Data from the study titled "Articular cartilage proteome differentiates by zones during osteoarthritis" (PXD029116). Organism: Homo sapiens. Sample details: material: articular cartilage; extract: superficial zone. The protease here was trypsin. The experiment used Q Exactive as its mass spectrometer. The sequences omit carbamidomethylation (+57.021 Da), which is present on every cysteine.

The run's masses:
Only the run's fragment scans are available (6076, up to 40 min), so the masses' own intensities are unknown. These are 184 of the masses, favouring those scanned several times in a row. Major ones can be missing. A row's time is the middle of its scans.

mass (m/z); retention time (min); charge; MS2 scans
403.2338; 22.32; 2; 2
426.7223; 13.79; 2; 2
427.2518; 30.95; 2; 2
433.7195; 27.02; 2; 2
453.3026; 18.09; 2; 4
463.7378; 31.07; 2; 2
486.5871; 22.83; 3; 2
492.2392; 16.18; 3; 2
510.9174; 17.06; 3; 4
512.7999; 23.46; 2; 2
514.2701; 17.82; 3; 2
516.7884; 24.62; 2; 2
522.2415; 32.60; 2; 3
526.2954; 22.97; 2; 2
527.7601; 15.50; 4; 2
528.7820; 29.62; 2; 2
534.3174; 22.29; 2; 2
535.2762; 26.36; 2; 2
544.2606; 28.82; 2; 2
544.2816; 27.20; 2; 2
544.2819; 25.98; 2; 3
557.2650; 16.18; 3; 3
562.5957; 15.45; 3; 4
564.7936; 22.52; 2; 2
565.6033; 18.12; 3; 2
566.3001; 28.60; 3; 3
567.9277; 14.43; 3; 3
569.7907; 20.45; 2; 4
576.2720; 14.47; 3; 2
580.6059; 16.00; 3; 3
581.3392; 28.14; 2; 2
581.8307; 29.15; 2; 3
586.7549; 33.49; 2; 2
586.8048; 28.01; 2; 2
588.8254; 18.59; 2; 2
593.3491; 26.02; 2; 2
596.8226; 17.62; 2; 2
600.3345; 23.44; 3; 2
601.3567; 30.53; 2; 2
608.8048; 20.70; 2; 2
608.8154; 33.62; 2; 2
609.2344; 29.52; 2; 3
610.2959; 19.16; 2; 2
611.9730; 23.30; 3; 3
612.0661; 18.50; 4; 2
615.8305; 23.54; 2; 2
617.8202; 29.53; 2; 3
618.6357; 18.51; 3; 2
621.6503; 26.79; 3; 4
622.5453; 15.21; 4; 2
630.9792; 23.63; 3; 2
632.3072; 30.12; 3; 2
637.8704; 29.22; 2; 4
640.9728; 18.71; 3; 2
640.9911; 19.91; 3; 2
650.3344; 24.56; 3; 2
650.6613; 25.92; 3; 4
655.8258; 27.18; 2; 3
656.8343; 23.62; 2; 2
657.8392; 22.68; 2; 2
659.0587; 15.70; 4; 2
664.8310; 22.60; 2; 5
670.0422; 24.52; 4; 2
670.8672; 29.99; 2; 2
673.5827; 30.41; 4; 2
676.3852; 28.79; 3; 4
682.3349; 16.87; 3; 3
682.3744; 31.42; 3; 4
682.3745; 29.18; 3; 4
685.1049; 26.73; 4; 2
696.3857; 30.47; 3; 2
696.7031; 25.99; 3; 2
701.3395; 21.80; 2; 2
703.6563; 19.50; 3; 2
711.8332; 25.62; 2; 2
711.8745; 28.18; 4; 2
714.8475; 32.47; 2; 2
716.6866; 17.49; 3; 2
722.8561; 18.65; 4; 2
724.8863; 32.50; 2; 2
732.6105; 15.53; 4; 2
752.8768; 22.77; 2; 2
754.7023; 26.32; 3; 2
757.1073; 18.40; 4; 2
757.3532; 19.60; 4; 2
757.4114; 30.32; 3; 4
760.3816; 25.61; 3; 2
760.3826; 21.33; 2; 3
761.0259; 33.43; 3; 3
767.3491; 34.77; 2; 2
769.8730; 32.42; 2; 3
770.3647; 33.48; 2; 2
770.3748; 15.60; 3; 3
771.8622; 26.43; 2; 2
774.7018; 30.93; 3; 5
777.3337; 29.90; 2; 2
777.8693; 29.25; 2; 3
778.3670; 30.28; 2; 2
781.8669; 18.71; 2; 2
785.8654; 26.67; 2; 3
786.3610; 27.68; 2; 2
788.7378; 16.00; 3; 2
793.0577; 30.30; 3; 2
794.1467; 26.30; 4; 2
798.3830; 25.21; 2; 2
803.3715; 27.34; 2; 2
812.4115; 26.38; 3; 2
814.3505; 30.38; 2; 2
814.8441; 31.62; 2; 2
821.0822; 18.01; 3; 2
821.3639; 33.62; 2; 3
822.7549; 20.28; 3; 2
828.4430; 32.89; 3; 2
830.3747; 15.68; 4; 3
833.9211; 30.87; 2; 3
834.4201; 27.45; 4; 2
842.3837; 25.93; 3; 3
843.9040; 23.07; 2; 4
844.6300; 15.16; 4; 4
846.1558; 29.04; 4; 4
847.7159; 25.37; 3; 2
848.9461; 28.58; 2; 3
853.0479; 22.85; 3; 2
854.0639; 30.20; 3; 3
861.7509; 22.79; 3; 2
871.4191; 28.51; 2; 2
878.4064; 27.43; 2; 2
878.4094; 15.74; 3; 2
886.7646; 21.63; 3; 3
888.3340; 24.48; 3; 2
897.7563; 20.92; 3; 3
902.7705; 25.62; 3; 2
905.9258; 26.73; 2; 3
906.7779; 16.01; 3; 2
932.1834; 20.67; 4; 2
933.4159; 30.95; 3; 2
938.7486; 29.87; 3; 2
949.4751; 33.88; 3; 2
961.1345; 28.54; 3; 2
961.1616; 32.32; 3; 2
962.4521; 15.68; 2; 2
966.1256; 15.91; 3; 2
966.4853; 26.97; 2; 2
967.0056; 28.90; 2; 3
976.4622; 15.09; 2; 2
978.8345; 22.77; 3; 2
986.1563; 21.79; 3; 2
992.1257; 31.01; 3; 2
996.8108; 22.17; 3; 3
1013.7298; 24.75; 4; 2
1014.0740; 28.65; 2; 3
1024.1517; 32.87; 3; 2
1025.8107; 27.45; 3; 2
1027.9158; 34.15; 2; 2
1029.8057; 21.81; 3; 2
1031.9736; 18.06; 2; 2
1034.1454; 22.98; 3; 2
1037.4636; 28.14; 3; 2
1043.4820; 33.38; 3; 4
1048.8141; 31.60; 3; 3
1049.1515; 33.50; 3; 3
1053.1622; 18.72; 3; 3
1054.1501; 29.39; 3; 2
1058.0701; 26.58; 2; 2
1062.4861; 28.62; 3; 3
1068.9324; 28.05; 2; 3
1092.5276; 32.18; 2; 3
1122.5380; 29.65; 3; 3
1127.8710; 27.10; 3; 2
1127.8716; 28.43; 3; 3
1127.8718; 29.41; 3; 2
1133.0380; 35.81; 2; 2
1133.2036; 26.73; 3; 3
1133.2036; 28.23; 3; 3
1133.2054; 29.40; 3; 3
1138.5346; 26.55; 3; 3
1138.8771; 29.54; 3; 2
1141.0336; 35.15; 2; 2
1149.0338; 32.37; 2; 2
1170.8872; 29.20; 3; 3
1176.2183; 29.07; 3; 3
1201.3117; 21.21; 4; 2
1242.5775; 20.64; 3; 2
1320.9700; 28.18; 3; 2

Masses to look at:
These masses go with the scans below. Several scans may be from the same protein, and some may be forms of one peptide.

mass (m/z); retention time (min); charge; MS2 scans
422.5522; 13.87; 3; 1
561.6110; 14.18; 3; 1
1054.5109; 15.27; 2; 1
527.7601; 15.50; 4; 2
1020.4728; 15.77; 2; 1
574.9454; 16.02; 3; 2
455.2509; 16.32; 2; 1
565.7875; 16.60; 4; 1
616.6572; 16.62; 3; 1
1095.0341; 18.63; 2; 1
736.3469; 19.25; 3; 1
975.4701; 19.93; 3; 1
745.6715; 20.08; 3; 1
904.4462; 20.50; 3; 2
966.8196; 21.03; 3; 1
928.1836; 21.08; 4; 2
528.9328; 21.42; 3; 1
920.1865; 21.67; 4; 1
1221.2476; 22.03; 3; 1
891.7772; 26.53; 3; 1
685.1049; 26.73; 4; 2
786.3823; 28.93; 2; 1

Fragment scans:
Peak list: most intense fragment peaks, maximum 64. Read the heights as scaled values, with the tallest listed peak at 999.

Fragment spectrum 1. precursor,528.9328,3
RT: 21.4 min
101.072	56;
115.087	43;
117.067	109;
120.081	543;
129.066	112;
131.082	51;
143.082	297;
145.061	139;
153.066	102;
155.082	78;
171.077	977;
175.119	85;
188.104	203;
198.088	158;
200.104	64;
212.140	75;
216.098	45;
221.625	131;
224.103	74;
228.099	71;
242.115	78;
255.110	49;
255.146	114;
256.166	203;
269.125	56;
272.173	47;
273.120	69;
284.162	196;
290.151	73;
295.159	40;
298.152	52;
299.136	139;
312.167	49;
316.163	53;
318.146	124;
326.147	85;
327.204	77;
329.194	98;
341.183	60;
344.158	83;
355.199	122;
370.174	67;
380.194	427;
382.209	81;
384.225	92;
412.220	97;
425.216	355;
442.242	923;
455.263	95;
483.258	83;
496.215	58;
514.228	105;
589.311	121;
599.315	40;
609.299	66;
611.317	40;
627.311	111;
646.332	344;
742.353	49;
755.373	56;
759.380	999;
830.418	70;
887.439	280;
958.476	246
Fragment annotation:
175.119  y1 +R
272.173  y2 +P
329.194  y3 +G
442.242  y4 +P(ox)
221.625  y4^2+
589.311  y5 +F
295.159  y5^2+
646.332  y6 +G
759.380  y7 +P(ox)
380.194  y7^2+
830.418  y8 +A
887.439  y9 +G
958.476  y10 +A
145.061  b2 +GS
216.098  b3 +A
273.120  b4 +G
344.158  b5 +A
514.228  b7 +P(ox)G
627.311  b8 +I
755.373  b10 +AG
255.146  y2-NH3
312.167  y3-NH3
425.216  y4-NH3
742.353  y7-NH3
198.088  b3-H2O
255.110  b4-H2O
326.147  b5-H2O
496.215  b7-H2O
609.299  b8-H2O
117.067  a2
188.104  a3
316.163  a5
599.315  a8
101.072  internal AG-CO
129.066  internal AG
143.082  internal P(ox)G-CO
155.082  internal GP
171.077  internal P(ox)G
200.104  internal AGA
242.115  internal GAP(ox)
284.162  internal P(ox)GI
299.136  internal GAP(ox)G
318.146  internal P(ox)GF
355.199  internal AP(ox)GI
412.220  internal P(ox)GIAG
483.258  internal P(ox)GIAGA
120.081  F immonium
Proposed peptide: GSAGAP(ox)GIAGAP(ox)GFP(ox)GPR (0.75)

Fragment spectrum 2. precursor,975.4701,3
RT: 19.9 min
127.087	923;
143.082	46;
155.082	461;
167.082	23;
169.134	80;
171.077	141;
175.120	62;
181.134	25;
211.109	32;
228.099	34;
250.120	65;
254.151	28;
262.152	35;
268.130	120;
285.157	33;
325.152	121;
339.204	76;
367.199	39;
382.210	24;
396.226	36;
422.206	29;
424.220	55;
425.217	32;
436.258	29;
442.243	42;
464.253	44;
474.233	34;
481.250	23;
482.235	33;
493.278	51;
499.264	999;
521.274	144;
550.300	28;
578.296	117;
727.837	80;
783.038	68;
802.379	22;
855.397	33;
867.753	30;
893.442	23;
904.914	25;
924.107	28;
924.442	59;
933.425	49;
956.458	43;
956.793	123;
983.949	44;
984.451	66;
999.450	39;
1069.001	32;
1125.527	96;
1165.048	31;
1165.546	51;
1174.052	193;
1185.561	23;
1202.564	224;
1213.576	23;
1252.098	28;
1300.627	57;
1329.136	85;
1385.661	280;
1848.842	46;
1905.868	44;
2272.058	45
Fragment annotation:
175.120  y1 +R
442.243  y4 +PP(ox)G
499.264  y5 +G
855.397  y9
999.450  y11 +GS
727.837  y15^2+
904.914  y19^2+
933.425  y20^2+ +G
983.949  y21^2+ +T
1069.001  y23^2+ +GL
1125.527  y24^2+ +P(ox)
1174.052  y25^2+ +P
1202.564  y26^2+ +G
1252.098  y27^2+ +V
1300.627  y28^2+ +P
1329.136  y29^2+ +G
1385.661  y30^2+ +P(ox)
924.107  y30^3+
956.458  y31^3+ +P
155.082  b2 +GP
268.130  b3 +P(ox)
325.152  b4 +G
422.206  b5 +P
521.274  b6 +V
578.296  b7 +G
1213.576  b27^2+
425.217  y4-NH3
482.235  y5-NH3
1165.048  y25-H2O^2+
1165.546  y25-NH3^2+
250.120  b3-H2O
127.087  a2
493.278  a6
550.300  a7
143.082  internal P(ox)G-CO
171.077  internal P(ox)G
211.109  internal PP(ox)
254.151  internal GPV
367.199  internal P(ox)GPV
424.220  internal P(ox)GPVG
464.253  internal PP(ox)GPV
924.442  y30^3+ isotope
956.793  y31^3+ isotope
984.451  y21^2+ isotope
Proposed peptide: GPP(ox)GPVGPP(ox)GLTGPAGEP(ox)GREGSP(ox)GADGPP(ox)GR (0.70)

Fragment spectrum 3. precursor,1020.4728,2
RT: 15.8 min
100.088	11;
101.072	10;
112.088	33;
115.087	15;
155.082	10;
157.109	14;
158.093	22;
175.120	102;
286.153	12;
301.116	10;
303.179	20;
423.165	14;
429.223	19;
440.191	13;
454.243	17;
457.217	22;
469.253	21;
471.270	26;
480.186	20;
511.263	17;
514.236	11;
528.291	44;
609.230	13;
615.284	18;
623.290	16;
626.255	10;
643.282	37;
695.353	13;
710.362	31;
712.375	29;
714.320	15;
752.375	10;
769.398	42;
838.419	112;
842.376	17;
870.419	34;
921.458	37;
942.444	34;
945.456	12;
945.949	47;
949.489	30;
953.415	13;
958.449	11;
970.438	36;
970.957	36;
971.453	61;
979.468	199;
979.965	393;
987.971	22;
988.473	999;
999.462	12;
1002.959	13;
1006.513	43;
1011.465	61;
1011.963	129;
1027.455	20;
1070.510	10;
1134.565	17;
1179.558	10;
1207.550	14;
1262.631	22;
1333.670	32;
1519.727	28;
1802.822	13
Fragment annotation:
175.120  y1 +R
303.179  y3 +GA
471.270  y5 +PA
528.291  y6 +G
712.375  y8 +PS
769.398  y9 +G
1070.510  y12 +GPM(ox)
870.419  y19^2+
301.116  b3 +QGD
457.217  b4 +R
514.236  b5 +G
643.282  b6 +E
714.320  b7 +A
842.376  b9 +GA
970.438  b10 +Q
1027.455  b11 +G
157.109  y1-H2O
286.153  y3-NH3
454.243  y5-NH3
511.263  y6-NH3
695.353  y8-NH3
752.375  y9-NH3
949.489  y11-CH4SO
1006.513  y12-CH4SO
1134.565  y13-CH4SO
1262.631  y15-CH4SO
1333.670  y16-CH4SO
1519.727  y18-CH4SO
838.419  y19-CH4SO^2+
440.191  b4-NH3
626.255  b6-NH3
953.415  b10-NH3
1207.550  b13-CH4SO
101.072  a1
158.093  a2
429.223  a4
615.284  a6
942.444  a10
999.462  a11
988.473  prec-CH4SO^2+
1011.465  prec-H2O^2+
1011.963  prec-NH3^2+
112.088  R-NH3 immonium
Proposed peptide: QGDRGEAGAQGPM(ox)GPSGPAGAR (0.99)

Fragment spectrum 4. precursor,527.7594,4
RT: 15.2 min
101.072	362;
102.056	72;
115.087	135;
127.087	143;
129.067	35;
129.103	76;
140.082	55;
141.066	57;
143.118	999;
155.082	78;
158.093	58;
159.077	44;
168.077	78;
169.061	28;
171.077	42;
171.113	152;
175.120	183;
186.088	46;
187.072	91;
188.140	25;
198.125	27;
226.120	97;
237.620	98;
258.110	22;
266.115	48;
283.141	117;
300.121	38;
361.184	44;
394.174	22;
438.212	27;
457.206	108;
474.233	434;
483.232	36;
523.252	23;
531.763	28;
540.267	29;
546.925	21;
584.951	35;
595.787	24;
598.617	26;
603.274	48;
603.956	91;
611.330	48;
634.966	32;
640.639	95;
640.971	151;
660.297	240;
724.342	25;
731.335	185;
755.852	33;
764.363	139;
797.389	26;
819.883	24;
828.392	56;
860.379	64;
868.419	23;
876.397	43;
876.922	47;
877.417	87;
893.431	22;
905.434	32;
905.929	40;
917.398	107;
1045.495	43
Fragment annotation:
175.120  y1 +R
361.184  y3 +GE
474.233  y4 +P(ox)
237.620  y4^2+
603.274  y5 +E
660.297  y6 +G
731.335  y7 +A
860.379  y8 +E
917.398  y9 +G
1045.495  y10 +K
523.252  y10^2+
764.363  y15^2+
828.392  y16^2+ +Q
876.922  y17^2+ +P
584.951  y17^3+
905.434  y18^2+ +G
603.956  y18^3+
171.113  b2 +GI
158.093  y1-NH3
457.206  y4-NH3
755.852  y15-NH3^2+
819.883  y16-NH3^2+
143.118  a2
127.087  internal GP-CO
129.067  internal AG
155.082  internal GP
159.077  internal GE-CO
169.061  internal GE-H2O
171.077  internal P(ox)G
186.088  internal QG
187.072  internal GE
198.125  internal PQ-CO
226.120  internal PQ
258.110  internal GEA
283.141  internal QGP
300.121  internal GEP(ox)
611.330  internal PRGDKG
101.072  Q immonium
102.056  E immonium
877.417  y17^2+ isotope
905.929  y18^2+ isotope
Proposed peptide: GIQGPQGPRGDKGEAGEP(ox)GER (0.90)

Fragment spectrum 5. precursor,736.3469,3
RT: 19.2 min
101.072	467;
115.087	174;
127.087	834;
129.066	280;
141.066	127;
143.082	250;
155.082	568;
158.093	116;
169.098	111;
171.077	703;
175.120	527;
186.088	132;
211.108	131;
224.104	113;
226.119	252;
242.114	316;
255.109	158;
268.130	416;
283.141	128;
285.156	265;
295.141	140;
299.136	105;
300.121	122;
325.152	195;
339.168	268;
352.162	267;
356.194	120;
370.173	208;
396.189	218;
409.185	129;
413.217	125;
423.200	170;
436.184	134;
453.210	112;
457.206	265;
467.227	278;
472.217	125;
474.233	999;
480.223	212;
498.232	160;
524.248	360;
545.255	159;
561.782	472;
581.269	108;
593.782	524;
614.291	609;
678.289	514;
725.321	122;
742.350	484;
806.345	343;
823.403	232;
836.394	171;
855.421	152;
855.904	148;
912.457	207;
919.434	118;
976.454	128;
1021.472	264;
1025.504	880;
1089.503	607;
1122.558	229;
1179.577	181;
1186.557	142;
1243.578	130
Fragment annotation:
175.120  y1 +R
474.233  y4 +P(ox)GE
678.289  y6 +GM(ox)
806.345  y7 +Q
919.434  y8 +L
976.454  y9 +G
1089.503  y10 +P(ox)
545.255  y10^2+
1186.557  y11 +P
593.782  y11^2+
1243.578  y12 +G
129.066  b2 +GA
370.173  b5 +SGP
498.232  b7 +AG
836.394  b11
1021.472  b13 +QG
158.093  y1-NH3
457.206  y4-NH3
614.291  y6-CH4SO
742.350  y7-CH4SO
912.457  y9-CH4SO
1025.504  y10-CH4SO
1122.558  y11-CH4SO
561.782  y11-CH4SO^2+
1179.577  y12-CH4SO
255.109  b4-H2O
352.162  b5-H2O
423.200  b6-H2O
480.223  b7-H2O
101.072  a2
224.104  internal SGP-H2O
226.119  internal GPA
242.114  internal SGP
268.130  internal GPP(ox)
283.141  internal QGP
300.121  internal P(ox)GE
325.152  internal GPP(ox)G
339.168  internal AGPP(ox)
356.194  internal GLQG
396.189  internal QGPP(ox)
467.227  internal PP(ox)GAQ
524.248  internal PP(ox)GAQG
Proposed peptide: GASGPAGPP(ox)GAQGPP(ox)GLQGM(ox)P(ox)GER (0.65)

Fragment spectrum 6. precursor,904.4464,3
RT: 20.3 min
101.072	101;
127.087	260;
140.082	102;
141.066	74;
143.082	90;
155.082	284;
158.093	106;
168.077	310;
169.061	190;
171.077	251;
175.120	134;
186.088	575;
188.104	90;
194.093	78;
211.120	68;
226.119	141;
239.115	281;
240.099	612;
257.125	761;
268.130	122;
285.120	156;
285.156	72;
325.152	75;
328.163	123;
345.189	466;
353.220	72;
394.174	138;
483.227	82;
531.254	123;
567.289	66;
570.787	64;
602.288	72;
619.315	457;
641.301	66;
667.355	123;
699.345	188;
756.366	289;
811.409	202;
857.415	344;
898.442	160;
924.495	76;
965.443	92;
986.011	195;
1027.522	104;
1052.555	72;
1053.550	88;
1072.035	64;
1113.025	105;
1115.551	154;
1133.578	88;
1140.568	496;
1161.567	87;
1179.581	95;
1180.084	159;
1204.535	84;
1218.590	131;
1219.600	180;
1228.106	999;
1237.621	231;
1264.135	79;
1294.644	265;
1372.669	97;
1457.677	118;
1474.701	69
Fragment annotation:
175.120  y1 +R
345.189  y3 +P(ox)G
531.254  y5 +GE
602.288  y6 +A
699.345  y7 +P
756.366  y8 +G
857.415  y9 +T
1027.522  y11 +GL
1140.568  y12 +P(ox)
570.787  y12^2+
1237.621  y13 +P
619.315  y13^2+
1294.644  y14 +G
986.011  y21^2+
1072.035  y23^2+ +GD
1115.551  y24^2+ +S
1179.581  y26^2+ +GA
1228.106  y27^2+ +P
186.088  b2 +QG
257.125  b3 +A
1474.701  b17
328.163  y3-NH3
168.077  b2-H2O
169.061  b2-NH3
239.115  b3-H2O
240.099  b3-NH3
394.174  b5-NH3
1204.535  b14-NH3
1457.677  b17-NH3
101.072  a1
158.093  a2
898.442  prec-H2O^3+
127.087  internal PG-CO
143.082  internal P(ox)G-CO
155.082  internal PG
171.077  internal P(ox)G
226.119  internal GAP
268.130  internal GPP(ox)
325.152  internal GPP(ox)G
1180.084  y26^2+ isotope
Proposed peptide: QGAPGASGDRGPP(ox)GPVGPP(ox)GLTGPAGEP(ox)GR (0.70)

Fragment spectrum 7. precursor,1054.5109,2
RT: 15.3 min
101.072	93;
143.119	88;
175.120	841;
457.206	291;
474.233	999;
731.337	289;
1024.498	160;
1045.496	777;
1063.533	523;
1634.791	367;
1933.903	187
Fragment annotation:
175.120  y1 +R
474.233  y4 +P(ox)GE
731.337  y7 +AGE
1045.496  y10 +KGE
1063.533  b11
1634.791  b17
1933.903  b20 +P(ox)GE
457.206  y4-NH3
143.119  a2
101.072  Q immonium
Proposed peptide: GIQGPQGPRGDKGEAGEP(ox)GER (0.40)

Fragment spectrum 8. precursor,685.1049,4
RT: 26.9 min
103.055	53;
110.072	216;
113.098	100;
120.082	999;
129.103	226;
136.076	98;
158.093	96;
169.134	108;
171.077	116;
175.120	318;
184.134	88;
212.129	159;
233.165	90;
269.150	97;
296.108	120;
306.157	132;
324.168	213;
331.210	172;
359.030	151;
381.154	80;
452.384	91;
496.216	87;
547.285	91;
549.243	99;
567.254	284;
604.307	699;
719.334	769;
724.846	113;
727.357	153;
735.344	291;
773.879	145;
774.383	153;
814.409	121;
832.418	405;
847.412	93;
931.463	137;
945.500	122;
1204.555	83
Fragment annotation:
175.120  y1 +R
331.210  y3 +GV
547.285  y5 +SE
604.307  y6 +G
719.334  y7 +D
832.418  y8 +L
945.500  y9 +L
324.168  b3 +SVH
496.216  b5 +N(deam)G
567.254  b6 +A
735.344  b8 +PA
931.463  b10 +PV
1204.555  b13 +SGE
773.879  b16^2+ +KDV
158.093  y1-NH3
814.409  y8-H2O
306.157  b3-H2O
549.243  b6-H2O
381.154  internal HN(deam)GA
110.072  H immonium
120.082  F immonium
774.383  b16^2+ isotope
Proposed peptide: SVHN(deam)GAPAPVSGEKDVVFLLDGSEGVR (0.95)

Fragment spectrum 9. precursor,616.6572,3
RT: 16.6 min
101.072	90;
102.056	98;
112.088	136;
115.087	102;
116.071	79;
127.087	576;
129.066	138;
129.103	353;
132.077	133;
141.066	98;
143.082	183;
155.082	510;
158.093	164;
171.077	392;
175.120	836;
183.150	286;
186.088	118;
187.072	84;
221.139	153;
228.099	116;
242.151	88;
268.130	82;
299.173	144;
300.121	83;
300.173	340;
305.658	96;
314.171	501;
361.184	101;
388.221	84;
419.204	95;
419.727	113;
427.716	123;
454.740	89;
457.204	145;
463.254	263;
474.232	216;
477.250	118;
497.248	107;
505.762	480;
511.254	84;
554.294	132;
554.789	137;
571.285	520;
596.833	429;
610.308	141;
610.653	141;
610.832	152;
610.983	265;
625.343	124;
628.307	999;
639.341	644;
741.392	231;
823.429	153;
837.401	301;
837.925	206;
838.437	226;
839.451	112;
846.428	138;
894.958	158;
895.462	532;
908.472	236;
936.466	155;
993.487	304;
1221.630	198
Fragment annotation:
175.120  y1 +R
361.184  y3 +GE
474.232  y4 +P(ox)
571.285  y5 +P
628.307  y6 +G
741.392  y7 +I
838.437  y8 +P
419.727  y8^2+
895.462  y9 +G
554.789  y12^2+ +GGV
1221.630  y13 +P(ox)
846.428  y18^2+
221.139  b4^2+
314.171  b6^2+ +GE
427.716  b9^2+ +P(ox)GG
477.250  b10^2+ +V
505.762  b11^2+ +G
554.294  b12^2+ +P
610.832  b13^2+ +I
639.341  b14^2+ +G
158.093  y1-NH3
457.204  y4-NH3
610.308  b6-NH3
305.658  b6-NH3^2+
837.401  b9-NH3
419.204  b9-NH3^2+
936.466  b10-NH3
993.487  b11-NH3
497.248  b11-NH3^2+
610.653  prec-H2O^3+
610.983  prec-NH3^3+
101.072  internal GA-CO
127.087  internal GP-CO
129.066  internal GA
143.082  internal P(ox)G-CO
155.082  internal GP
171.077  internal P(ox)G
187.072  internal GE
228.099  internal P(ox)GG
268.130  internal GPP(ox)
300.121  internal GEP(ox)
102.056  E immonium
112.088  R-NH3 immonium
Proposed peptide: RGARGEP(ox)GGVGPIGPP(ox)GER (0.85)

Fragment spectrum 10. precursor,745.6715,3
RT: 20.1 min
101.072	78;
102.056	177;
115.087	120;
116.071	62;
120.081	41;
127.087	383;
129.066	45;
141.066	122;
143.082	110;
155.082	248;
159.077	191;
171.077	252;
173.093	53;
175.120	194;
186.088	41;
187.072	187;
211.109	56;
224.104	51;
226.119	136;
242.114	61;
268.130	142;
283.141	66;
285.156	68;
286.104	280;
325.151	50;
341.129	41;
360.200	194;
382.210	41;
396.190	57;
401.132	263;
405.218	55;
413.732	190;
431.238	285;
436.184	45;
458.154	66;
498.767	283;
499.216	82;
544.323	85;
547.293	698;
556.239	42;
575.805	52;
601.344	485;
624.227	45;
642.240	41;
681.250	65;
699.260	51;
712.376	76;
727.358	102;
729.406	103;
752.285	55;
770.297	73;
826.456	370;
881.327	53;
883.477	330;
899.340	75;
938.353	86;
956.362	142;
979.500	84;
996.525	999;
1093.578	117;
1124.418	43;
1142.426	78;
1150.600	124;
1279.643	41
Fragment annotation:
175.120  y1 +R
360.200  y3 +GQ
431.238  y4 +A
544.323  y5 +L
601.344  y6 +G
729.406  y7 +Q
826.456  y8 +P
413.732  y8^2+
883.477  y9 +G
996.525  y10 +P(ox)
498.767  y10^2+
1093.578  y11 +P
547.293  y11^2+
1150.600  y12 +G
575.805  y12^2+
1279.643  y13 +E
187.072  b2 +GE
956.362  b11
1142.426  b13 +EG
712.376  y7-NH3
405.218  y8-NH3^2+
979.500  y10-NH3
938.353  b11-H2O
1124.418  b13-H2O
159.077  a2
127.087  internal GP-CO
129.066  internal GA
143.082  internal P(ox)G-CO
155.082  internal GP
171.077  internal P(ox)G
186.088  internal QG
211.109  internal PP(ox)
224.104  internal GPS-H2O
226.119  internal PQ
242.114  internal GPS
268.130  internal GPP(ox)
283.141  internal GPQ
286.104  internal P(ox)GD
325.151  internal GPP(ox)G
396.190  internal P(ox)GPQ
401.132  internal P(ox)GDD
458.154  internal P(ox)GDDG
499.216  internal PSGAEG
101.072  Q immonium
102.056  E immonium
Proposed peptide: GEP(ox)GDDGPSGAEGPP(ox)GPQGLAGQR (0.60)

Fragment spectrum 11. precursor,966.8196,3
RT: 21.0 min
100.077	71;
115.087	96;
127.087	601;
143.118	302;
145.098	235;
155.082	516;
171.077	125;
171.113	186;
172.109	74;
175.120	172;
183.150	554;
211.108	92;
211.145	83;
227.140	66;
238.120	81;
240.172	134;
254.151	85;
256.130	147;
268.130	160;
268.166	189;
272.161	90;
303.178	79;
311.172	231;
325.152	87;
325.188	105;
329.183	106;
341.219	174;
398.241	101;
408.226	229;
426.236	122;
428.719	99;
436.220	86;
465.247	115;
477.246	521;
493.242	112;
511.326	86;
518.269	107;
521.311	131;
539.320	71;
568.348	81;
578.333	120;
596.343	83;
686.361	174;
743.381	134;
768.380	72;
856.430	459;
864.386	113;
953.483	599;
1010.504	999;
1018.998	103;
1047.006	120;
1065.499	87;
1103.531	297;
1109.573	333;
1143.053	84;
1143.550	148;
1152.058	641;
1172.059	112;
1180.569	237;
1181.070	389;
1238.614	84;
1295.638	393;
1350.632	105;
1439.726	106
Fragment annotation:
175.120  y1 +R
303.178  y3 +GA
518.269  y6 +GSA
686.361  y8 +PA
743.381  y9 +G
856.430  y10 +P(ox)
428.719  y10^2+
953.483  y11 +P
477.246  y11^2+
1010.504  y12 +G
1109.573  y13 +V
1238.614  y14 +E
1295.638  y15 +G
1047.006  y24^2+
1103.531  y25^2+ +P(ox)
1152.058  y26^2+ +P
1180.569  y27^2+ +G
171.113  b2 +GL
272.161  b3 +T
329.183  b4 +G
426.236  b5 +P
539.320  b6 +I
596.343  b7 +G
768.380  y17-NH3^2+
1143.053  y26-H2O^2+
1143.550  y26-NH3^2+
1172.059  y27-NH3^2+
254.151  b3-H2O
311.172  b4-H2O
408.226  b5-H2O
521.311  b6-H2O
578.333  b7-H2O
143.118  a2
398.241  a5
511.326  a6
568.348  a7
127.087  internal GP-CO
155.082  internal GP
171.077  internal P(ox)G
183.150  internal PI-CO
211.108  internal PP(ox)
211.145  internal PI
238.120  internal TGP-H2O
256.130  internal TGP
268.130  internal GPP(ox)
268.166  internal GPI
325.152  internal GPP(ox)G
325.188  internal GPIG
436.220  internal PP(ox)GPA
493.242  internal PP(ox)GPAG
1181.070  y27^2+ isotope
Proposed peptide: GLTGPIGPP(ox)GP(ox)AGANGEKGEVGPP(ox)GPAGSAGAR (0.75)

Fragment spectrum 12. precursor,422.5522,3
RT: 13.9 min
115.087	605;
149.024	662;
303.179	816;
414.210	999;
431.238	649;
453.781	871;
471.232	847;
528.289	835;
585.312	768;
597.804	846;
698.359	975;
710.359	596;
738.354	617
Fragment annotation:
303.179  y3 +GAR
431.238  y4 +Q
528.289  y5 +P
585.312  y6 +G
698.359  y7 +P(ox)
597.804  y12^2+
414.210  b4
471.232  b5 +G
738.354  b8 +PP(ox)G
710.359  a8
Proposed peptide: AGERGPP(ox)GPQGAR (0.75)

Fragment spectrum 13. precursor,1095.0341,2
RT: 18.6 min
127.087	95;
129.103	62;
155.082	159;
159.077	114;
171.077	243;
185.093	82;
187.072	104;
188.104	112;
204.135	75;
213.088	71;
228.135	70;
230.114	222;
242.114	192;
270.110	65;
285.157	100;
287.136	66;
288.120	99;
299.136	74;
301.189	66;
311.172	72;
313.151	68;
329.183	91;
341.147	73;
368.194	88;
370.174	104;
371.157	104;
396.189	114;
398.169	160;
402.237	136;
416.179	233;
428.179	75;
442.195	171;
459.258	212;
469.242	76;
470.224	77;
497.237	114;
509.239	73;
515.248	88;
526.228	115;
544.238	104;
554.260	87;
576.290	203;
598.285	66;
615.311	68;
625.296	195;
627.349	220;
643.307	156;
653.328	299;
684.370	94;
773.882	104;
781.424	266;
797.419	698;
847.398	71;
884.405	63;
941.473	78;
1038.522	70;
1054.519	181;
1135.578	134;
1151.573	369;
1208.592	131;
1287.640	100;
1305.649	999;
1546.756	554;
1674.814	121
Fragment annotation:
204.135  y2 +GK
402.237  y4 +PT
459.258  y5 +G
627.349  y7 +PA
684.370  y8 +G
797.419  y9 +P(ox)
941.473  y11 +GS
1054.519  y12 +P(ox)
1151.573  y13 +P
576.290  y13^2+
1208.592  y14 +G
1305.649  y15 +P
653.328  y15^2+
1546.756  y18 +P(ox)GA
773.882  y18^2+
1674.814  y20 +GA
187.072  b2 +GE
288.120  b3 +T
416.179  b5 +GA
515.248  b6 +V
643.307  b8 +GA
129.103  y1-H2O
1287.640  y15-H2O
270.110  b3-H2O
398.169  b5-H2O
497.237  b6-H2O
554.260  b7-H2O
625.296  b8-H2O
159.077  a2
615.311  a8
127.087  internal PG-CO
155.082  internal PG
171.077  internal P(ox)G
185.093  internal AP(ox)
228.135  internal GAV
230.114  internal TGA
242.114  internal GAP(ox)
285.157  internal GAVG
299.136  internal GAP(ox)G
313.151  internal AP(ox)GA
329.183  internal TGAV
371.157  internal P(ox)GSP(ox)
396.189  internal P(ox)GAPG
428.179  internal P(ox)GSP(ox)G
509.239  internal PGPP(ox)GS
Proposed peptide: GETGAVGAP(ox)GAPGPP(ox)GSP(ox)GPAGPTGK (0.70)

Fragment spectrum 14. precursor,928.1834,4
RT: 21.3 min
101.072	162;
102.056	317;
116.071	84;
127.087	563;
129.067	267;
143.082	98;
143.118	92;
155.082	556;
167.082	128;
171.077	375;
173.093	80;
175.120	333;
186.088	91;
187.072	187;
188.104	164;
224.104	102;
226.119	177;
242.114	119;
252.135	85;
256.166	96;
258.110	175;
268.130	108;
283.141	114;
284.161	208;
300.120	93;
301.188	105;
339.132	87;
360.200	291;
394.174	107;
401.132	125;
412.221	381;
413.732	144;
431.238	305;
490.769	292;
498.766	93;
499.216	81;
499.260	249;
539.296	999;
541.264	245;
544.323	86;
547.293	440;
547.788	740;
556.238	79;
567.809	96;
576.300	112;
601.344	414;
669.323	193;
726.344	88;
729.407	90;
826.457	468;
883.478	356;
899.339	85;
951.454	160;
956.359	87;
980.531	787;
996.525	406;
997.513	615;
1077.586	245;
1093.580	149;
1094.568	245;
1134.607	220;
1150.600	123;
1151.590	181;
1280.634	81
Fragment annotation:
175.120  y1 +R
360.200  y3 +GQ
431.238  y4 +A
544.323  y5 +L
601.344  y6 +G
729.407  y7 +Q
826.457  y8 +P
413.732  y8^2+
883.478  y9 +G
996.525  y10 +P(ox)
498.766  y10^2+
1093.580  y11 +P
547.293  y11^2+
1150.600  y12 +G
129.067  b2 +AG
258.110  b3 +E
541.264  b6 +P(ox)GL
669.323  b7 +Q
726.344  b8 +G
951.454  b11 +PAG
101.072  a2
224.104  internal GPS-H2O
226.119  internal GPA
242.114  internal GPS
268.130  internal GPP(ox)
283.141  internal QGP
284.161  internal P(ox)GL
300.120  internal GEP(ox)
401.132  internal P(ox)GDD
412.221  internal P(ox)GLQ
499.216  internal PSGAEG
102.056  E immonium
Proposed peptide: AGEP(ox)GLQGPAGPP(ox)GEKGEP(ox)GDDGPSGAEGPP(ox)GPQGLAGQR (0.15); alternatively AGEP(ox)GLQGPAGP(ox)P(ox)GEKGEP(ox)GDDGPSGAEGPPGPQGLAGQR (0.05); alternatively AGEP(ox)GLQGPAGPP(ox)GEKGEP(ox)GDDGP(ox)SGAEGPPGPQGLAGQR (0.05)
Positional isomers that this scan does not fully resolve.

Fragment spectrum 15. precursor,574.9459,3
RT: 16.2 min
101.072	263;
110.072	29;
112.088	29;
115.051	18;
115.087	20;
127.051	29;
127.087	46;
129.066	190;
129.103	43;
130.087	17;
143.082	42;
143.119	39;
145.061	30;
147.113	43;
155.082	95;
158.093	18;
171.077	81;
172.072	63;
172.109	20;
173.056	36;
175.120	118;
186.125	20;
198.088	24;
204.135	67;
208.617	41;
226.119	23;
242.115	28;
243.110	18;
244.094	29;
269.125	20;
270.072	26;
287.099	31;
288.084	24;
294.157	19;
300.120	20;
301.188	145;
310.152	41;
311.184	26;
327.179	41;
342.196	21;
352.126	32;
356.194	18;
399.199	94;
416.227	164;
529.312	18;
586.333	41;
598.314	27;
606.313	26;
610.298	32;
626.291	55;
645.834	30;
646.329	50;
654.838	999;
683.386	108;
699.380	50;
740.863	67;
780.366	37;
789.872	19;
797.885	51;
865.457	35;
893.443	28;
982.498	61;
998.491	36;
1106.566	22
Fragment annotation:
175.120  y1 +R
416.227  y4 +P(ox)GA
208.617  y4^2+
529.312  y5 +L
586.333  y6 +G
683.386  y7 +P
342.196  y7^2+
982.498  y10 +P(ox)GE
598.314  y12^2+ +GR
654.838  y13^2+ +P(ox)
740.863  y15^2+ +GD
797.885  y16^2+ +N
129.066  b2 +GA
243.110  b3 +N
158.093  y1-NH3
399.199  y4-NH3
645.834  y13-H2O^2+
646.329  y13-NH3^2+
101.072  a2
127.087  internal PG-CO
143.082  internal P(ox)G-CO
145.061  internal GD-CO
155.082  internal PG
171.077  internal P(ox)G
172.072  internal NG
173.056  internal GD
242.115  internal P(ox)GA
287.099  internal NGD
300.120  internal P(ox)GE
327.179  internal P(ox)GR
626.291  internal P(ox)GRP(ox)GE
112.088  R-NH3 immonium
Proposed peptide: GANGDP(ox)GRP(ox)GEPGLP(ox)GAR (0.65)

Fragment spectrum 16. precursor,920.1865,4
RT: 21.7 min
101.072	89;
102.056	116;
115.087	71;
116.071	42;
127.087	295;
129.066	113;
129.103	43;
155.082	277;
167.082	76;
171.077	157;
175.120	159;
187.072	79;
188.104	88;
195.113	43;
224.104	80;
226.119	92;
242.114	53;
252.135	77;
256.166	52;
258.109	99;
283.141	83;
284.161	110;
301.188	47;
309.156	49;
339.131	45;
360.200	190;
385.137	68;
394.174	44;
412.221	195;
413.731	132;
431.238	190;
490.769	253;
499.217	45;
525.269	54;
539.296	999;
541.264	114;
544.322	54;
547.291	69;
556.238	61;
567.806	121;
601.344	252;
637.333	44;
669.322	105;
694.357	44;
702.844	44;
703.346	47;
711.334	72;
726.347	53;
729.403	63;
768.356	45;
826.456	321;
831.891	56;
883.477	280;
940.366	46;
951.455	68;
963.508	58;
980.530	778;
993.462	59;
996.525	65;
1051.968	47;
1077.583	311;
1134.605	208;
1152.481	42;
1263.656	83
Fragment annotation:
175.120  y1 +R
360.200  y3 +GQ
431.238  y4 +A
544.322  y5 +L
601.344  y6 +G
729.403  y7 +Q
826.456  y8 +P
413.731  y8^2+
883.477  y9 +G
980.530  y10 +P
490.769  y10^2+
1077.583  y11 +P
539.296  y11^2+
1134.605  y12 +G
567.806  y12^2+
1263.656  y13 +E
129.066  b2 +AG
258.109  b3 +E
541.264  b6 +P(ox)GL
669.322  b7 +Q
726.347  b8 +G
951.455  b11 +PAG
1051.968  b23^2+
963.508  y10-NH3
101.072  a2
127.087  internal GP-CO
155.082  internal GP
171.077  internal P(ox)G
187.072  internal GE
195.113  internal PP
224.104  internal GPS-H2O
226.119  internal PQ
242.114  internal GPS
252.135  internal GPP
283.141  internal QGP
284.161  internal P(ox)GL
309.156  internal GPPG
385.137  internal PGDD
412.221  internal P(ox)GLQ
499.217  internal PSGAEG
525.269  internal PP(ox)GEK
102.056  E immonium
Proposed peptide: AGEP(ox)GLQGPAGPP(ox)GEKGEPGDDGPSGAEGPPGPQGLAGQR (0.20); alternatively AGEP(ox)GLQGPAGPPGEKGEP(ox)GDDGPSGAEGPPGPQGLAGQR (0.20)
Positional isomers that this scan does not fully resolve.

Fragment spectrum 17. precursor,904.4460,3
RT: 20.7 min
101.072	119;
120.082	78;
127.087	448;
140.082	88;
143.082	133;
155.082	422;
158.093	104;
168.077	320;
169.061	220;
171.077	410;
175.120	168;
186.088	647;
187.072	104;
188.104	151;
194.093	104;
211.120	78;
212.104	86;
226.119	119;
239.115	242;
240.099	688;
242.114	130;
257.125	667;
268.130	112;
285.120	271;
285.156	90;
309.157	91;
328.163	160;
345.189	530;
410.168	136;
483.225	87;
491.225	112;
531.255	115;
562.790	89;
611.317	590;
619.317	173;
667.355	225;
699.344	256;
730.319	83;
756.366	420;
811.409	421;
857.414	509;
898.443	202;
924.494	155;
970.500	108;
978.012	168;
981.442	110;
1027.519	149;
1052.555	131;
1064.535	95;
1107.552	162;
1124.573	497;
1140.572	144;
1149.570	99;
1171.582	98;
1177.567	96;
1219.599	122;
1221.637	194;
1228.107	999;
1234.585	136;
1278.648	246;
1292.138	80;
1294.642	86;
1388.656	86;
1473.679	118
Fragment annotation:
175.120  y1 +R
345.189  y3 +P(ox)G
531.255  y5 +GE
699.344  y7 +PA
756.366  y8 +G
857.414  y9 +T
970.500  y10 +L
1027.519  y11 +G
1124.573  y12 +P
562.790  y12^2+
1221.637  y13 +P
611.317  y13^2+
1278.648  y14 +G
978.012  y21^2+
1107.552  y24^2+ +SGD
1171.582  y26^2+ +GA
1228.107  y27^2+ +P(ox)
1292.138  y29^2+ +GA
186.088  b2 +QG
257.125  b3 +A
328.163  y3-NH3
1219.599  y27-NH3^2+
168.077  b2-H2O
169.061  b2-NH3
239.115  b3-H2O
240.099  b3-NH3
410.168  b5-NH3
1473.679  b17-NH3
101.072  a1
158.093  a2
898.443  prec-H2O^3+
127.087  internal GP-CO
143.082  internal P(ox)G-CO
155.082  internal GP
171.077  internal P(ox)G
187.072  internal GE
226.119  internal GPA
242.114  internal GAP(ox)
268.130  internal GPP(ox)
309.157  internal GPPG
Proposed peptide: QGAP(ox)GASGDRGPP(ox)GPVGPPGLTGPAGEP(ox)GR (0.65)

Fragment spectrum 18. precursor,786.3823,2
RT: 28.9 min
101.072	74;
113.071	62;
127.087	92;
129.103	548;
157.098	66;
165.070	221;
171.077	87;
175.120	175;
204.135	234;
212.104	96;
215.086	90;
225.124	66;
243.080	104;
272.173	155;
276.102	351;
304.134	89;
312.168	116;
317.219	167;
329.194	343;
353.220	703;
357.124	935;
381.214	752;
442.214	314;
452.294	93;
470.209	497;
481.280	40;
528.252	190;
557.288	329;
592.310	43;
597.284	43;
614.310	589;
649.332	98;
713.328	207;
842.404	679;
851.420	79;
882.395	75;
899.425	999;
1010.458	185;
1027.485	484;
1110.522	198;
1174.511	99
Fragment annotation:
175.120  y1 +R
272.173  y2 +P
329.194  y3 +G
557.288  y5 +PM
614.310  y6 +G
842.404  y8 +PM
899.425  y9 +G
1027.485  y10 +Q
1174.511  y11 +M(ox)
312.168  y3-NH3
597.284  y6-NH3
882.395  y9-NH3
1010.458  y10-NH3
1110.522  y11-CH4SO
225.124  b2-NH3
381.214  b4-NH3
481.280  b5-CH4SO
528.252  b5-NH3
713.328  b7-NH3
101.072  a1
129.103  internal GV-CO
157.098  internal GV
276.102  internal M(ox)Q
304.134  internal GVM(ox)
Proposed peptide: QLGVM(ox)QGPMGPMGPR (0.99)

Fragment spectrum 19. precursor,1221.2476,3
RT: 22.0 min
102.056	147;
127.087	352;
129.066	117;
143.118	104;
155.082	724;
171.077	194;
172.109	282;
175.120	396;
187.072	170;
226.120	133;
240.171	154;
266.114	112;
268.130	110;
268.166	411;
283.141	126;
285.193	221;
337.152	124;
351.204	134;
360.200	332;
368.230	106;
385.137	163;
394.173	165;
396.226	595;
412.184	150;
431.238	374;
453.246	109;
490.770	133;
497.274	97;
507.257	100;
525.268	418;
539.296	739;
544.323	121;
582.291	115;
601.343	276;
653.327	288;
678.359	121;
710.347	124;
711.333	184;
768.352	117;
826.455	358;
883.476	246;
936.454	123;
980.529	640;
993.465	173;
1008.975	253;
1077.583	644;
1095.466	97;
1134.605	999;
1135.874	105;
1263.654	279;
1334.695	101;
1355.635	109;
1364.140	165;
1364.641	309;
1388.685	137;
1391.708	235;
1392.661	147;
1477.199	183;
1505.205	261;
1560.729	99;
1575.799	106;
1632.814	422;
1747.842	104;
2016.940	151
Fragment annotation:
175.120  y1 +R
360.200  y3 +GQ
431.238  y4 +A
544.323  y5 +L
601.343  y6 +G
826.455  y8 +PQ
883.476  y9 +G
980.529  y10 +P
490.770  y10^2+
1077.583  y11 +P
539.296  y11^2+
1134.605  y12 +G
1263.654  y13 +E
1334.695  y14 +A
1391.708  y15 +G
1575.799  y17 +PS
1632.814  y18 +G
1747.842  y19 +D
2016.940  y22 +PGD
1008.975  y22^2+
1364.140  y29^2+
1392.661  y30^2+ +G
1505.205  y33^2+ +GPA
129.066  b2 +AG
412.184  b5 +EPG
525.268  b6 +L
653.327  b7 +Q
710.347  b8 +G
1355.635  y29-NH3^2+
1560.729  y34-NH3^2+
337.152  b4-H2O
394.173  b5-H2O
507.257  b6-H2O
497.274  a6
127.087  internal PG-CO
155.082  internal PG
171.077  internal P(ox)G
187.072  internal GE
226.120  internal PQ
268.130  internal GPP(ox)
268.166  internal PGL
283.141  internal QGP
385.137  internal PGDD
396.226  internal PGLQ
453.246  internal PGLQG
582.291  internal PP(ox)GEKG
102.056  E immonium
1364.641  y29^2+ isotope
Proposed peptide: AGEPGLQGPAGPP(ox)GEKGEPGDDGPSGAEGPPGPQGLAGQR (0.70)

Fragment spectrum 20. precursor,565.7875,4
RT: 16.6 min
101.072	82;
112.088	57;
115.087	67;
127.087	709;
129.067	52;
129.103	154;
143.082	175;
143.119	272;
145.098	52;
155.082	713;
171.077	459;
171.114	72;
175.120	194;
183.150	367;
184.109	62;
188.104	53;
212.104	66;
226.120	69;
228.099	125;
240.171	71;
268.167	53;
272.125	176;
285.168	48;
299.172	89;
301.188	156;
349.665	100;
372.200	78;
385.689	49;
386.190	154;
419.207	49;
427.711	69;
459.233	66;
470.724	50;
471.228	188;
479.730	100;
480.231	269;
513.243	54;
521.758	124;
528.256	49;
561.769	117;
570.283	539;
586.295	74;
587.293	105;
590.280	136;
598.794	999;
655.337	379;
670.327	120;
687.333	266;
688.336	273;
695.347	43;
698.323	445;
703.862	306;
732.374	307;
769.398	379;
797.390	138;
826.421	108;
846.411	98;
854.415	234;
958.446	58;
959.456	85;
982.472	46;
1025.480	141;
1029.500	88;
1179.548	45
Fragment annotation:
175.120  y1 +R
459.233  y4 +P(ox)GN
587.293  y6 +GA
372.200  y7^2+ +R
521.758  y10^2+ +P(ox)GE
570.283  y11^2+ +P
598.794  y12^2+ +G
655.337  y13^2+ +I
703.862  y14^2+ +P
732.374  y15^2+ +G
129.067  b2 +GA
285.168  b3 +R
471.228  b5 +GE
698.323  b8 +P(ox)GG
349.665  b8^2+
797.390  b9 +V
854.415  b10 +G
427.711  b10^2+
513.243  y5-NH3
1025.480  y10-NH3
561.769  y11-NH3^2+
1179.548  y12-NH3
590.280  y12-NH3^2+
695.347  y14-NH3^2+
101.072  a2
670.327  a8
769.398  a9
826.421  a10
127.087  internal GP-CO
143.082  internal P(ox)G-CO
143.119  internal IG-CO
155.082  internal GP
171.077  internal P(ox)G
171.114  internal IG
228.099  internal P(ox)GG
268.167  internal GPI
112.088  R-NH3 immonium
Proposed peptide: GARGEP(ox)GGVGPIGPP(ox)GERGAP(ox)GNR (0.70)

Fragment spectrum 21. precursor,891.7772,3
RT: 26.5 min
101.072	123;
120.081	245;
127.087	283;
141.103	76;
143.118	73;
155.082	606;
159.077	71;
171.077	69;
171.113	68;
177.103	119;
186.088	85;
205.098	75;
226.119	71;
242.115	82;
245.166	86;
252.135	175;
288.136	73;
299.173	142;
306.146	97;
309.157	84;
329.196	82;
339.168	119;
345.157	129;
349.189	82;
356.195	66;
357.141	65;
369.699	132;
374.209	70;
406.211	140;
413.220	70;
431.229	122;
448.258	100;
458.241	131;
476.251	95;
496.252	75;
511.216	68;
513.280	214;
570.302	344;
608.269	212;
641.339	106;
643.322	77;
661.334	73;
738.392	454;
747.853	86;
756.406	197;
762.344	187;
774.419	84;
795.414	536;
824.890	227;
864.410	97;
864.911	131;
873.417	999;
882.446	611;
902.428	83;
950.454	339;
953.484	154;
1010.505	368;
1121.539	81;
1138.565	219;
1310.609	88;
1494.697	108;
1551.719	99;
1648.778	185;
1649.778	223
Fragment annotation:
329.196  y3 +GPR
513.280  y5 +PS
570.302  y6 +G
641.339  y7 +A
738.392  y8 +P
369.699  y8^2+
795.414  y9 +G
882.446  y10 +S
953.484  y11 +A
1010.505  y12 +G
1138.565  y13 +Q
1310.609  y15 +GD
1494.697  y17 +PS
747.853  y17^2+
1551.719  y18 +G
1648.778  y19 +P
824.890  y19^2+
873.417  y20^2+ +P
950.454  y22^2+ +PG
205.098  b2 +GF
306.146  b3 +T
476.251  b5 +GL
661.334  b7 +QG
774.419  b8 +L
496.252  y5-NH3
1121.539  y13-NH3
864.410  y20-H2O^2+
864.911  y20-NH3^2+
288.136  b3-H2O
345.157  b4-H2O
458.241  b5-H2O
643.322  b7-H2O
756.406  b8-H2O
177.103  a2
448.258  a5
127.087  internal PG-CO
143.118  internal GL-CO
155.082  internal PG
159.077  internal TG
171.113  internal GL
186.088  internal QG
226.119  internal GPA
242.115  internal GPS
252.135  internal PGP
299.173  internal GLQ
309.157  internal GPPG
339.168  internal PGPS
349.189  internal PGPP
356.195  internal GLQG
357.141  internal PSGD
406.211  internal PGPPG
511.216  internal PGPSGD
101.072  Q immonium
120.081  F immonium
1649.778  y19 isotope
Proposed peptide: GFTGLQGLPGPPGPSGDQGASGPAGPSGPR (0.99)

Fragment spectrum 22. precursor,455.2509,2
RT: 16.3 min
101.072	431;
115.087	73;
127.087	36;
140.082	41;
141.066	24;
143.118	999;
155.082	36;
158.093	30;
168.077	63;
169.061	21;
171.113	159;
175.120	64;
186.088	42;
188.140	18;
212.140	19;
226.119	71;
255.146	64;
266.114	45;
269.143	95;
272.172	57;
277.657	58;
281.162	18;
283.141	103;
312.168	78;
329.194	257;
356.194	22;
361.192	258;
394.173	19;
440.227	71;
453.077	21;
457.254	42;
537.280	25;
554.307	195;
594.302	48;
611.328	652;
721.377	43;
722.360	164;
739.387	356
Compared with scan 4, this peptide measures about 1198.52 Da lighter. The peaks in common include that scan's b2 and y1. Moved by the same mass, divided by the ion's charge: that scan's y17^2+ to 277.657 (y5^2+ here).
Fragment annotation:
175.120  y1 +R
272.172  y2 +P
329.194  y3 +G
457.254  y4 +Q
554.307  y5 +P
277.657  y5^2+
611.328  y6 +G
739.387  y7 +Q
171.113  b2 +GI
356.194  b4 +QG
158.093  y1-NH3
255.146  y2-NH3
312.168  y3-NH3
440.227  y4-NH3
537.280  y5-NH3
269.143  y5-NH3^2+
594.302  y6-NH3
722.360  y7-NH3
281.162  b3-H2O
143.118  a2
127.087  internal GP-CO
155.082  internal GP
186.088  internal QG
226.119  internal PQ
283.141  internal QGP
101.072  Q immonium
Proposed peptide: GIQGPQGPR (0.99)

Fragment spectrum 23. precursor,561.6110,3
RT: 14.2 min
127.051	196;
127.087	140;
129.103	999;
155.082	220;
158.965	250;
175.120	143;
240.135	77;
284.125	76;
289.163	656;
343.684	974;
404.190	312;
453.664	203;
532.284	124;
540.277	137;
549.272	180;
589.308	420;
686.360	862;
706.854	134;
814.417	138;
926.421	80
Fragment annotation:
175.120  y1 +R
289.163  y3 +GG
404.190  y4 +D
532.284  y5 +K
589.308  y6 +G
686.360  y7 +P
343.684  y7^2+
814.417  y9 +GA
549.272  y12^2+ +GPE
926.421  b10
127.087  internal GP-CO
155.082  internal GP
284.125  internal GPE
Proposed peptide: GDVGEKGPEGAPGKDGGR (0.99)

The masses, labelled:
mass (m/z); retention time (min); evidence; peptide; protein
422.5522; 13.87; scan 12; AGERGPP(ox)GPQGAR (uncertain); COL2A1, if the peptide is right
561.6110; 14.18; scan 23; GDVGEKGPEGAPGKDGGR; COL2A1
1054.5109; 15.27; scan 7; GIQGPQGPRGDKGEAGEP(ox)GER (only a guess); COL2A1, if the peptide is right
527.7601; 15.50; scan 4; GIQGPQGPRGDKGEAGEP(ox)GER; COL2A1
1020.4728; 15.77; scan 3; QGDRGEAGAQGPM(ox)GPSGPAGAR; COL2A1
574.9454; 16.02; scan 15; GANGDP(ox)GRP(ox)GEPGLP(ox)GAR (uncertain); COL2A1, if the peptide is right
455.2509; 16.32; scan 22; GIQGPQGPR; COL2A1
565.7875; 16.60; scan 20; GARGEP(ox)GGVGPIGPP(ox)GERGAP(ox)GNR (uncertain); COL2A1, if the peptide is right
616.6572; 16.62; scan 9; RGARGEP(ox)GGVGPIGPP(ox)GER; COL2A1
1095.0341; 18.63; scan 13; GETGAVGAP(ox)GAPGPP(ox)GSP(ox)GPAGPTGK (uncertain); COL2A1, if the peptide is right
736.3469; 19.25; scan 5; GASGPAGPP(ox)GAQGPP(ox)GLQGM(ox)P(ox)GER (uncertain); COL2A1, if the peptide is right
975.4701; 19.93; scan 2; GPP(ox)GPVGPP(ox)GLTGPAGEP(ox)GREGSP(ox)GADGPP(ox)GR (uncertain); COL2A1, if the peptide is right
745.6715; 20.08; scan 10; GEP(ox)GDDGPSGAEGPP(ox)GPQGLAGQR (uncertain); COL2A1, if the peptide is right
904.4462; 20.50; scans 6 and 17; QGAPGASGDRGPP(ox)GPVGPP(ox)GLTGPAGEP(ox)GR (uncertain); COL2A1, if the peptide is right
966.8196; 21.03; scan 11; GLTGPIGPP(ox)GP(ox)AGANGEKGEVGPP(ox)GPAGSAGAR (uncertain); COL2A1, if the peptide is right
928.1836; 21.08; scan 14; AGEP(ox)GLQGPAGPP(ox)GEKGEP(ox)GDDGPSGAEGPP(ox)GPQGLAGQR (only a guess); COL2A1, if the peptide is right
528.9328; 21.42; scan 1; GSAGAP(ox)GIAGAP(ox)GFP(ox)GPR (uncertain); COL2A1, if the peptide is right
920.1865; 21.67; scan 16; AGEP(ox)GLQGPAGPP(ox)GEKGEPGDDGPSGAEGPPGPQGLAGQR (only a guess); COL2A1, if the peptide is right
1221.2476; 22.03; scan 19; AGEPGLQGPAGPP(ox)GEKGEPGDDGPSGAEGPPGPQGLAGQR (uncertain); COL2A1, if the peptide is right
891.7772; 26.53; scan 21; GFTGLQGLPGPPGPSGDQGASGPAGPSGPR; COL2A1
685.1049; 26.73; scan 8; SVHN(deam)GAPAPVSGEKDVVFLLDGSEGVR; COL6A3
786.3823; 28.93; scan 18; QLGVM(ox)QGPMGPMGPR; COL2A1

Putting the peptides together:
- Scans 3, 4, 9, 18, 21, 22 and 23: 7 peptides of Collagen alpha-1(II) chain (COL2A1, P02458). These scans cover residues 195-209, 491-509, 768-785, 1085-1127 and 1134-1163 of its 1487 residues. Scans 1, 2, 5, 6, 7, 10, 11, 12, 13, 14, 15, 16, 17, 19 and 20 may belong here too.